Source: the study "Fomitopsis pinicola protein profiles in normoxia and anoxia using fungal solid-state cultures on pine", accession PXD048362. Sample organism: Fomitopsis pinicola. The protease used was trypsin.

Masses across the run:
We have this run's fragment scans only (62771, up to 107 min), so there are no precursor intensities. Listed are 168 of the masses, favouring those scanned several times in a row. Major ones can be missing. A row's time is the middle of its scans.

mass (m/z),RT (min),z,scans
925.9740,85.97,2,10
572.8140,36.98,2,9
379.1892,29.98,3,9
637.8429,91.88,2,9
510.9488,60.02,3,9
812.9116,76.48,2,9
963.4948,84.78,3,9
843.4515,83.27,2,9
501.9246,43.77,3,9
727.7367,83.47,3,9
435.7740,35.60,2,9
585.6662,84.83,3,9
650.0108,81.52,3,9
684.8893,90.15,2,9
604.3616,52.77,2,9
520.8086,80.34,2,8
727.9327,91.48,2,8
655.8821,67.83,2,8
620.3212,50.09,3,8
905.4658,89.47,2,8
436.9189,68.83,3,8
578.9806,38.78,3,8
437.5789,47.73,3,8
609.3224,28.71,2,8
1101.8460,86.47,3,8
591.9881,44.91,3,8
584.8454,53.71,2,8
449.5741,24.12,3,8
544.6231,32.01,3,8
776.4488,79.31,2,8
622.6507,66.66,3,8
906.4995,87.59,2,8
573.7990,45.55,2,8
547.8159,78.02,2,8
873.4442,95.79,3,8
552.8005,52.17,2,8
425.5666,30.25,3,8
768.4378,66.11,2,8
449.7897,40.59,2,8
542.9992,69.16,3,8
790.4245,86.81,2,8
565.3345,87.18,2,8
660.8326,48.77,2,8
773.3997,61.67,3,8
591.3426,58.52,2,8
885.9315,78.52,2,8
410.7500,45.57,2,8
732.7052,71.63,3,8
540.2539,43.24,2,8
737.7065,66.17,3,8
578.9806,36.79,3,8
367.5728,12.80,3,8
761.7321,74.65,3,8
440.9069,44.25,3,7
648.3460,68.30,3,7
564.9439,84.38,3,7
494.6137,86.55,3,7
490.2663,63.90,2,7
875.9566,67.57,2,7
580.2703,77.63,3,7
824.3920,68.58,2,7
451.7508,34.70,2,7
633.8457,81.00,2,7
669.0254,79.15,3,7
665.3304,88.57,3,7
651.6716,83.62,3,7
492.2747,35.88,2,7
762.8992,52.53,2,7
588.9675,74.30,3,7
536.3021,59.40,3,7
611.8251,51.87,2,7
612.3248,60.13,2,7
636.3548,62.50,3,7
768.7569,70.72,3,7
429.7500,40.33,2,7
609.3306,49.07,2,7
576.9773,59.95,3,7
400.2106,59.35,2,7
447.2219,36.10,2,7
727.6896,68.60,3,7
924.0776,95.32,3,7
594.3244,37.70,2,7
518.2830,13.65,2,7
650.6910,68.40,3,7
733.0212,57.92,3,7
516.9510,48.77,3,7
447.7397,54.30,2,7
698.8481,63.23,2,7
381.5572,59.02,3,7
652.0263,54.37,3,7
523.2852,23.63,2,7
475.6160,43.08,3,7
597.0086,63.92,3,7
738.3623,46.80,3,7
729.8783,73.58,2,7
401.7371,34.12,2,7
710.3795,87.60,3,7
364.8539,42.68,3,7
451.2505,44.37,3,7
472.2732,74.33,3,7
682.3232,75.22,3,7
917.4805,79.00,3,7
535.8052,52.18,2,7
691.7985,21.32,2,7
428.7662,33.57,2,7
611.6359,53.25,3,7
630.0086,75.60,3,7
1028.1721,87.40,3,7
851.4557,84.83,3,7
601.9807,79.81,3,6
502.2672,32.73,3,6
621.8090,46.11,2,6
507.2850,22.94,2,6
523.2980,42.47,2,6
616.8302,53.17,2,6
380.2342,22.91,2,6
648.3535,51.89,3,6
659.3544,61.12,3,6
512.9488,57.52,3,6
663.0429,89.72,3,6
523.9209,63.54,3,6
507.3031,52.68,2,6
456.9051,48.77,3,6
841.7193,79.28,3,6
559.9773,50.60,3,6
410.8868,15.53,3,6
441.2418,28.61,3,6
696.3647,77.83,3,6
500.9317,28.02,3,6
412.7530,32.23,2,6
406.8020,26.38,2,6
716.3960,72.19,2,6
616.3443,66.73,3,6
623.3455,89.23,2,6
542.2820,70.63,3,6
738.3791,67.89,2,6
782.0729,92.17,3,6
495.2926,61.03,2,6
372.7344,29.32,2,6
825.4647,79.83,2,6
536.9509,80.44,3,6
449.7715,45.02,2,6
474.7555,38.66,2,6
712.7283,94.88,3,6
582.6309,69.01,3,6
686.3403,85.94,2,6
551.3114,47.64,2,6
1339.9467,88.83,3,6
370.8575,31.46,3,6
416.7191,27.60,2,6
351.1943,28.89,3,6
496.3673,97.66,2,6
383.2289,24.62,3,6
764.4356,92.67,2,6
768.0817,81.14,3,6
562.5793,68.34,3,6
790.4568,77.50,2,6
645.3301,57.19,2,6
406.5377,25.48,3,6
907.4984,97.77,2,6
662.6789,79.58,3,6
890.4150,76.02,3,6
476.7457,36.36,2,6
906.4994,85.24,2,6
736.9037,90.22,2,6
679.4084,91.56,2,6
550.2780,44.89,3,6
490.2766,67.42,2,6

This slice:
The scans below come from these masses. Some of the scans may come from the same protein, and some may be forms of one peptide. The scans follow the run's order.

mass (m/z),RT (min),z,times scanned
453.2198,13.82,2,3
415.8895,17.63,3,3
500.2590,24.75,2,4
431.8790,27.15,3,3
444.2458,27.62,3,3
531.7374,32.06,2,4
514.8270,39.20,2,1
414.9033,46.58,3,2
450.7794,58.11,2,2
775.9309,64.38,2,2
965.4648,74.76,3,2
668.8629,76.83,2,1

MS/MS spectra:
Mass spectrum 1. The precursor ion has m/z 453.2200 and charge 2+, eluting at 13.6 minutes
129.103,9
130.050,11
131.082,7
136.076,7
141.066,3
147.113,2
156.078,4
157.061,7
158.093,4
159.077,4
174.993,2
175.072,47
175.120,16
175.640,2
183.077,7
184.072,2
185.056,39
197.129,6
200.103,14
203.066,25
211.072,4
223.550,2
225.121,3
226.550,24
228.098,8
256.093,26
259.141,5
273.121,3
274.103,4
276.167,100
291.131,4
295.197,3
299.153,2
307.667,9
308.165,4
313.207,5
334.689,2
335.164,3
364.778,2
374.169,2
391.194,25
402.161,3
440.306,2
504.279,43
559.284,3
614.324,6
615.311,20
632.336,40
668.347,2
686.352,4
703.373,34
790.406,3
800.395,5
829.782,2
Rank 1: DSAQLDTR (prob. 99%)
Protein: Polyketide synthase-like phosphopantetheine-binding domain-containing protein (FOMPIDRAFT_1026200, S8DLR4, Fomitopsis schrenkii)
Peak assignments: 131.082 is internal SA-CO, 141.066 is internal SA-H2O, 158.093 is y(1)-NH3, 159.077 is internal SA, 175.072 is a(2), 175.120 is y(1), 185.056 is b(2)-H2O, 200.103 is internal AQ, 203.066 is b(2), 256.093 is b(3)-H2O, 259.141 is y(2)-NH3, 274.103 is b(3), 276.167 is y(2), 307.667 is y(5)-H2O++, 374.169 is y(3)-NH3, 391.194 is y(3), 402.161 is b(4), 504.279 is y(4), 614.324 is y(5)-H2O, 615.311 is y(5)-NH3, 632.336 is y(5), 686.352 is y(6)-NH3, 703.373 is y(6), 790.406 is y(7)

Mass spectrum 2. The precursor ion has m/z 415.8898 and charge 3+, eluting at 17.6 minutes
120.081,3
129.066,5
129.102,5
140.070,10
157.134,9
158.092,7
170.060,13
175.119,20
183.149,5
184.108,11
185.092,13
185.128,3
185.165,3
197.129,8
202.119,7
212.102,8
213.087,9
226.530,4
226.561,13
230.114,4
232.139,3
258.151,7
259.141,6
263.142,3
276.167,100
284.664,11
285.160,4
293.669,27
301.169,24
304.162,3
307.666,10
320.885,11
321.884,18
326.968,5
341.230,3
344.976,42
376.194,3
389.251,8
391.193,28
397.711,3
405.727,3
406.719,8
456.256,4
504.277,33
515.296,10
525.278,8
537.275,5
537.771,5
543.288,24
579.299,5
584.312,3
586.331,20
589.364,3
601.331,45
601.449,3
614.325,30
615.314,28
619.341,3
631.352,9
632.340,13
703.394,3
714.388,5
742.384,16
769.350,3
Compared with scan 1, the neutral mass is about 340.22 Da heavier. Recurring here: scan 1's y(1), y(2), y(3), y(4) and y(5). Moved by the same mass: scan 1's b(2) to 543.288 (b(5) here), b(3) to 614.325 (b(6) here), b(4) to 742.384 (b(7) here).
Rank 1: ALRDSAQLDTR (prob. 99%)
Protein: Polyketide synthase-like phosphopantetheine-binding domain-containing protein (FOMPIDRAFT_1026200, S8DLR4, Fomitopsis schrenkii)
Peak assignments: 157.134 is a(2), 158.092 is y(1)-NH3, 175.119 is y(1), 185.128 is b(2), 259.141 is y(2)-NH3, 263.142 is b(5)-H2O++, 276.167 is y(2), 307.666 is b(6)++, 341.230 is b(3), 391.193 is y(3), 456.256 is b(4), 504.277 is y(4), 515.296 is a(5), 525.278 is b(5)-H2O, 543.288 is b(5), 579.299 is y(10)-NH3++, 586.331 is a(6), 614.325 is b(6), 615.314 is y(5)-NH3, 632.340 is y(5), 714.388 is a(7), 742.384 is b(7)

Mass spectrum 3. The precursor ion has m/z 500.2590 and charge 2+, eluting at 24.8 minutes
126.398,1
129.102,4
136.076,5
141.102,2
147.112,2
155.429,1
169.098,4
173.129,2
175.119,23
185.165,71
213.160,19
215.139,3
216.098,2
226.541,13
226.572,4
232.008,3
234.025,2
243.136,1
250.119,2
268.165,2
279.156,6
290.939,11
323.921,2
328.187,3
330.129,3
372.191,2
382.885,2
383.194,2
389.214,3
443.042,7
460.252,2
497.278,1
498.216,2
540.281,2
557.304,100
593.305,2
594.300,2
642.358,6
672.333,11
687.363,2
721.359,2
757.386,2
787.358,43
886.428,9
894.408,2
Rank 1: LVDDPAVDR (prob. 99%)
Protein: Polyketide synthase-like phosphopantetheine-binding domain-containing protein (FOMPIDRAFT_1026200, S8DLR4, Fomitopsis schrenkii)
Peak assignments: 141.102 is internal PA-CO, 169.098 is internal PA, 175.119 is y(1), 185.165 is a(2), 213.160 is b(2), 268.165 is internal PAV, 279.156 is y(5)++, 328.187 is b(3), 330.129 is internal VDD, 372.191 is y(3)-NH3, 383.194 is internal DPAV, 389.214 is y(3), 460.252 is y(4), 540.281 is y(5)-NH3, 557.304 is y(5), 672.333 is y(6), 787.358 is y(7), 886.428 is y(8)

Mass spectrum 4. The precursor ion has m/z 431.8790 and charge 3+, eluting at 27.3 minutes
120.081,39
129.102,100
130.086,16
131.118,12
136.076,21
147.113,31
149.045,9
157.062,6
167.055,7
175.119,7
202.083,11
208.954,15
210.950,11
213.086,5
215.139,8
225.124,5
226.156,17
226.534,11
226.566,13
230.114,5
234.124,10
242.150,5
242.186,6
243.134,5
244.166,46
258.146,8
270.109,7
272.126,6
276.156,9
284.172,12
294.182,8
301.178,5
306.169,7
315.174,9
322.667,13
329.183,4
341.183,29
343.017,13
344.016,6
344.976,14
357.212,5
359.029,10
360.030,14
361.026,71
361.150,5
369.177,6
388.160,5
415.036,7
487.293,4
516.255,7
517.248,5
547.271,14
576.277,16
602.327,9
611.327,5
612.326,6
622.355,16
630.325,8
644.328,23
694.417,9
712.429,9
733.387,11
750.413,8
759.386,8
Rank 1: SNVGNFVYEHK (prob. 90%)
Protein: Polyketide synthase-like phosphopantetheine-binding domain-containing protein (FOMPIDRAFT_1026200, S8DLR4, Fomitopsis schrenkii)
Peak assignments: 120.081 is immonium F, 129.102 is y(1)-H2O, 130.086 is y(1)-NH3, 136.076 is immonium Y, 147.113 is y(1), 202.083 is b(2), 284.172 is y(2), 576.277 is y(4)

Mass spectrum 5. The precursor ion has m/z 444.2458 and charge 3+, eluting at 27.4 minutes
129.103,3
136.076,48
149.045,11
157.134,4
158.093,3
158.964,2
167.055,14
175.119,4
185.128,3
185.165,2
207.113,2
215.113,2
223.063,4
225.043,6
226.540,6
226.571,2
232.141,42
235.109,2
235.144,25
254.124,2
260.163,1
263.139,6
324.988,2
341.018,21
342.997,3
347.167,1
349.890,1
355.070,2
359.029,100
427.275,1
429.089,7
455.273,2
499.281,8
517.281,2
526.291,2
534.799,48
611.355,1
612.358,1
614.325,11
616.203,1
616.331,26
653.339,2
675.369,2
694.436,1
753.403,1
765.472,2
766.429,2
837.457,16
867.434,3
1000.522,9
Rank 1: VYALNRPAVDGR (prob. 99%)
Protein: Polyketide synthase-like phosphopantetheine-binding domain-containing protein (FOMPIDRAFT_1026200, S8DLR4, Fomitopsis schrenkii)
Peak assignments: 136.076 is immonium Y, 157.134 is internal AL-CO, 158.093 is y(1)-NH3, 175.119 is y(1), 185.128 is internal AL, 207.113 is internal YA-CO, 215.113 is y(2)-NH3, 232.141 is y(2), 235.109 is internal YA, 235.144 is a(2), 263.139 is b(2), 347.167 is y(3), 455.273 is internal ALNR, 499.281 is y(9)++, 526.291 is y(10)-NH3++, 534.799 is y(10)++, 614.325 is y(6), 616.331 is y(11)++, 753.403 is y(7)-NH3

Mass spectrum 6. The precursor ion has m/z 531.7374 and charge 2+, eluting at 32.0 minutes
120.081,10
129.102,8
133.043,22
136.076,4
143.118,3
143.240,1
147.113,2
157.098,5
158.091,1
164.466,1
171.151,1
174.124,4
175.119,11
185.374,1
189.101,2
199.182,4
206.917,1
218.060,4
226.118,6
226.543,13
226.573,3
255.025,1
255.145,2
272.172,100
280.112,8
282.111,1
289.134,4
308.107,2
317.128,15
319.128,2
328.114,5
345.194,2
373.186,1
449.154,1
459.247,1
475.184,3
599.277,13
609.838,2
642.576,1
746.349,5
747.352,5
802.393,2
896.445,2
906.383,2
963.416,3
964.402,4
Rank 1: VGC[+57.0215]FPDDPR (prob. 99%)
Protein: Polyketide synthase-like phosphopantetheine-binding domain-containing protein (FOMPIDRAFT_1026200, S8DLR4, Fomitopsis schrenkii)
Peak assignments: 120.081 is immonium F, 129.102 is a(2), 133.043 is immonium C(cam), 157.098 is b(2), 158.091 is y(1)-NH3, 175.119 is y(1), 218.060 is internal GC[+57.0215], 255.145 is y(2)-NH3, 272.172 is y(2), 280.112 is internal C[+57.0215]F-CO, 289.134 is a(3), 308.107 is internal C[+57.0215]F, 317.128 is b(3), 328.114 is internal PDD, 475.184 is internal FPDD, 599.277 is y(5), 746.349 is y(6), 906.383 is y(7)

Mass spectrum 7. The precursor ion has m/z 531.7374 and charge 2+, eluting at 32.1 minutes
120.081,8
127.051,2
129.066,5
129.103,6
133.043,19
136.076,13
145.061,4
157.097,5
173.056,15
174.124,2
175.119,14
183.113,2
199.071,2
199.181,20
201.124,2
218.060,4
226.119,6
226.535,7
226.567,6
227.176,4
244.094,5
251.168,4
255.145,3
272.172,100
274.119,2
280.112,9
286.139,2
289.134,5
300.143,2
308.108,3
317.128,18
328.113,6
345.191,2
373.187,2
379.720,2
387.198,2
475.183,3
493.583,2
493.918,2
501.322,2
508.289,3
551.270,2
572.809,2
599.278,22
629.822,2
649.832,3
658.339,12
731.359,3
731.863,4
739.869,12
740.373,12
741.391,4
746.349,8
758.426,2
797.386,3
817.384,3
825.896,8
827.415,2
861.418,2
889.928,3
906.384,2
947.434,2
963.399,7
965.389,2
Same precursor as scan 6 and at about the same time. Shared peaks include that scan's b(2), b(3), y(1), y(2), y(5), y(6) and y(7).
Rank 1: VGC[+57.0215]FPDDPR (prob. 99%)
Protein: Polyketide synthase-like phosphopantetheine-binding domain-containing protein (FOMPIDRAFT_1026200, S8DLR4, Fomitopsis schrenkii)
Peak assignments: 120.081 is immonium F, 129.103 is a(2), 133.043 is immonium C(cam), 157.097 is b(2), 175.119 is y(1), 218.060 is internal GC[+57.0215], 255.145 is y(2)-NH3, 272.172 is y(2), 280.112 is internal C[+57.0215]F-CO, 289.134 is a(3), 300.143 is y(5)++, 308.108 is internal C[+57.0215]F, 317.128 is b(3), 328.113 is internal PDD, 387.198 is y(3), 475.183 is internal FPDD, 599.278 is y(5), 746.349 is y(6), 906.384 is y(7), 963.399 is y(8)

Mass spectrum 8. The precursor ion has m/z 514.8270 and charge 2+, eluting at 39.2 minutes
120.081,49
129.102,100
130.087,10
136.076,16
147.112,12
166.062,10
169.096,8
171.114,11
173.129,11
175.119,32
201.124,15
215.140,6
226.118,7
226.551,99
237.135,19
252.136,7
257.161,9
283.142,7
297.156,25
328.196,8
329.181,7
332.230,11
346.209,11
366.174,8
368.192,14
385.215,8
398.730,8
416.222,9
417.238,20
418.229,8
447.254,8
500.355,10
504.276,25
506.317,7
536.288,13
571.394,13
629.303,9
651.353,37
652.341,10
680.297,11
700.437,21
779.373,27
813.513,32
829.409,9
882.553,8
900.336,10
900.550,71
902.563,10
Rank 1: KSLEALIVR (prob. 99%)
Protein: Polyketide synthase-like phosphopantetheine-binding domain-containing protein (FOMPIDRAFT_1026200, S8DLR4, Fomitopsis schrenkii)
Peak assignments: 175.119 is y(1), 257.161 is y(2)-NH3, 500.355 is y(4), 506.317 is precursor-NH3++, 571.394 is y(5), 700.437 is y(6), 813.513 is y(7), 882.553 is y(8)-H2O, 900.550 is y(8)
Probable second peptide in the scan: VHEGLQDIFGDKGK (3+, m/z 514.93): 147.112 is y(1), 237.135 is b(2), 332.230 is y(3), 366.174 is b(3), 447.254 is y(4), 504.276 is y(5), 779.373 is b(7)

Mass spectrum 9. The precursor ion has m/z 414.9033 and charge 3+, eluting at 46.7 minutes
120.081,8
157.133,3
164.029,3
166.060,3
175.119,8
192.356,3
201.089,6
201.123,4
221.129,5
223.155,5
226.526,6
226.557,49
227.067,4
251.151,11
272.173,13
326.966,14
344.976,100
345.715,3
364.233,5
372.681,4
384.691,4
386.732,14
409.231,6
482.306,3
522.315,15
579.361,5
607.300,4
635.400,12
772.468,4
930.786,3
Rank 1: EDIIHLIHPR (prob. 99%)
Protein: Polyketide synthase-like phosphopantetheine-binding domain-containing protein (FOMPIDRAFT_1026200, S8DLR4, Fomitopsis schrenkii)
Peak assignments: 175.119 is y(1), 227.067 is b(2)-H2O, 272.173 is y(2), 364.233 is internal IIH, 386.732 is y(6)++, 409.231 is y(3), 522.315 is y(4), 635.400 is y(5), 772.468 is y(6)

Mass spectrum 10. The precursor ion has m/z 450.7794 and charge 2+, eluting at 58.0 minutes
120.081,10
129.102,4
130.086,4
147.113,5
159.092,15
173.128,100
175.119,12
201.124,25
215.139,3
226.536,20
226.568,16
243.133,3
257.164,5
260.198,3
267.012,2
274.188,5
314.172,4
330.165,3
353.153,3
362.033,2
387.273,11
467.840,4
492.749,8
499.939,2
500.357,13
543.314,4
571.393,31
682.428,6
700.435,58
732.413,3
Relative to scan 8, this peptide measures about 128.10 Da lighter. The peaks in common include scan 8's y(1), y(4), y(5) and y(6).
Rank 1: SLEALIVR (prob. 99%)
Protein: Polyketide synthase-like phosphopantetheine-binding domain-containing protein (FOMPIDRAFT_1026200, S8DLR4, Fomitopsis schrenkii)
Peak assignments: 173.128 is a(2), 175.119 is y(1), 201.124 is b(2), 215.139 is internal LE-CO, 243.133 is internal LE, 257.164 is y(2)-NH3, 274.188 is y(2), 314.172 is internal LEA, 330.165 is b(3), 387.273 is y(3), 500.357 is y(4), 571.393 is y(5), 682.428 is y(6)-H2O, 700.435 is y(6)

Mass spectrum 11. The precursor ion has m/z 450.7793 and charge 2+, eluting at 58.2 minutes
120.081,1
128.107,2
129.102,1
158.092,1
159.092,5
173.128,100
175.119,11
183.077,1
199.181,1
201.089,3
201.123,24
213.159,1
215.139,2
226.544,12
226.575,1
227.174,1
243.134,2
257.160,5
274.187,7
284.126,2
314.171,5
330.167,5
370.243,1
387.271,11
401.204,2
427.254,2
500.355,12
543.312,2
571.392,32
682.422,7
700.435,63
The same precursor as scan 10 and at about the same time. The peaks in common include that scan's b(2), b(3), y(1), y(2), y(3), y(4), y(5) and y(6).
Rank 1: SLEALIVR (prob. 99%)
Protein: Polyketide synthase-like phosphopantetheine-binding domain-containing protein (FOMPIDRAFT_1026200, S8DLR4, Fomitopsis schrenkii)
Peak assignments: 158.092 is y(1)-NH3, 173.128 is a(2), 175.119 is y(1), 183.077 is internal EA-H2O, 199.181 is internal LI-CO, 201.089 is internal EA, 201.123 is b(2), 213.159 is internal IV, 215.139 is internal LE-CO, 227.174 is internal LI, 243.134 is internal LE, 257.160 is y(2)-NH3, 274.187 is y(2), 314.171 is internal LEA, 330.167 is b(3), 370.243 is y(3)-NH3, 387.271 is y(3), 401.204 is b(4), 427.254 is internal LEAL, 500.355 is y(4), 571.392 is y(5), 682.422 is y(6)-H2O, 700.435 is y(6)

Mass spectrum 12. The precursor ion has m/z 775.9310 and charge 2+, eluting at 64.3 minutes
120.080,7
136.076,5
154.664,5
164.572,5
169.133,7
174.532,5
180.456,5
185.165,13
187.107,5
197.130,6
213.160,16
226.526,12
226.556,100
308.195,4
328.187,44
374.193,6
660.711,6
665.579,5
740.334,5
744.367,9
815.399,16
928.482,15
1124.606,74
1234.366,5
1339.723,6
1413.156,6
Rank 1: VLDVPVLATEQNPR (prob. 90%)
Protein: Isochorismatase-like domain-containing protein (FOMPIDRAFT_1047103, S8EIG1, Fomitopsis schrenkii)
Peak assignments: 169.133 is internal VP-CO, 185.165 is a(2), 197.130 is internal VP, 213.160 is b(2), 328.187 is b(3), 744.367 is y(6), 815.399 is y(7), 928.482 is y(8), 1124.606 is y(10)

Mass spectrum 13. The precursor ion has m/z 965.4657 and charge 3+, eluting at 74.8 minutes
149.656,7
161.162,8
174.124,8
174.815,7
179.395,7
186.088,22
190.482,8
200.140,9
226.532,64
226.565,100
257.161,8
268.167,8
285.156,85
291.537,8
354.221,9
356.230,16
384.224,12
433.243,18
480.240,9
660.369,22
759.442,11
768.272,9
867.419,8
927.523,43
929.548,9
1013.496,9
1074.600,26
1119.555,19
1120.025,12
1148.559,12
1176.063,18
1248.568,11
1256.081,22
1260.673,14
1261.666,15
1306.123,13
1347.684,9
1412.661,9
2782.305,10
Rank 1: VGQVC[+57.0215]GGPNGAWNAHEWFPAVVQSAQK (prob. 90%)
Protein: Polyketide synthase-like phosphopantetheine-binding domain-containing protein (FOMPIDRAFT_1026200, S8DLR4, Fomitopsis schrenkii)
Peak assignments: 186.088 is internal GQ, 257.161 is a(3), 268.167 is internal PAV, 285.156 is b(3), 356.230 is a(4), 384.224 is b(4), 433.243 is y(4), 660.369 is y(6), 759.442 is y(7), 927.523 is y(9), 1013.496 is y(18)++, 1074.600 is y(10), 1176.063 is y(22)++, 1256.081 is y(23)++, 1260.673 is y(11), 1261.666 is y(11) iso1

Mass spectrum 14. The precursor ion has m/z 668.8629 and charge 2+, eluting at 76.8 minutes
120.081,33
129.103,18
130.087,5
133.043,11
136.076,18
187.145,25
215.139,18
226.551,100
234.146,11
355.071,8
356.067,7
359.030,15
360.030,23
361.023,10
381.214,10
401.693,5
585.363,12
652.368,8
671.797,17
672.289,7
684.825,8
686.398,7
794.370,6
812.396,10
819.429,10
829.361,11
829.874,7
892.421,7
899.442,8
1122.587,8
Rank 1: TLFSMATPEVLK (prob. 90%)
Protein: Isochorismatase-like domain-containing protein (FOMPIDRAFT_1047103, S8EIG1, Fomitopsis schrenkii)
Peak assignments: 120.081 is immonium F, 129.103 is y(1)-H2O, 130.087 is y(1)-NH3, 187.145 is a(2), 215.139 is b(2), 585.363 is y(5), 686.398 is y(6), 1122.587 is y(10)

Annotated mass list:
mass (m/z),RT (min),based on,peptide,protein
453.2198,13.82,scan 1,DSAQLDTR,Polyketide synthase-like phosphopantetheine-binding domain-containing protein (S8DLR4)
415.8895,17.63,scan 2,ALRDSAQLDTR,Polyketide synthase-like phosphopantetheine-binding domain-containing protein (S8DLR4)
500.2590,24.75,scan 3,LVDDPAVDR,Polyketide synthase-like phosphopantetheine-binding domain-containing protein (S8DLR4)
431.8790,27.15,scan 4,SNVGNFVYEHK,Polyketide synthase-like phosphopantetheine-binding domain-containing protein (S8DLR4)
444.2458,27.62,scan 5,VYALNRPAVDGR,Polyketide synthase-like phosphopantetheine-binding domain-containing protein (S8DLR4)
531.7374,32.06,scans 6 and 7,VGC[+57.0215]FPDDPR,Polyketide synthase-like phosphopantetheine-binding domain-containing protein (S8DLR4)
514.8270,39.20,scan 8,KSLEALIVR,Polyketide synthase-like phosphopantetheine-binding domain-containing protein (S8DLR4)
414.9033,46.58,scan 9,EDIIHLIHPR,Polyketide synthase-like phosphopantetheine-binding domain-containing protein (S8DLR4)
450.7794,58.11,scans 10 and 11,SLEALIVR,Polyketide synthase-like phosphopantetheine-binding domain-containing protein (S8DLR4)
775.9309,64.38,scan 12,VLDVPVLATEQNPR,Isochorismatase-like domain-containing protein (S8EIG1)
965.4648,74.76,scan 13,VGQVC[+57.0215]GGPNGAWNAHEWFPAVVQSAQK,Polyketide synthase-like phosphopantetheine-binding domain-containing protein (S8DLR4)
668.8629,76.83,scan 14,TLFSMATPEVLK,Isochorismatase-like domain-containing protein (S8EIG1)

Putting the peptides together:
- Scans 1, 2, 3, 4, 5, 6, 7, 8, 9, 10, 11 and 13: 10 peptides of Polyketide synthase-like phosphopantetheine-binding domain-containing protein (FOMPIDRAFT_1026200, S8DLR4, Fomitopsis schrenkii). These scans cover residues 630-651, 726-746, 891-935 and 960-969 of its 1080 residues.
- Scans 12 and 14: 2 peptides of Isochorismatase-like domain-containing protein (FOMPIDRAFT_1047103, S8EIG1, Fomitopsis schrenkii). These scans cover residues 7-20 and 45-56 of its 170 residues.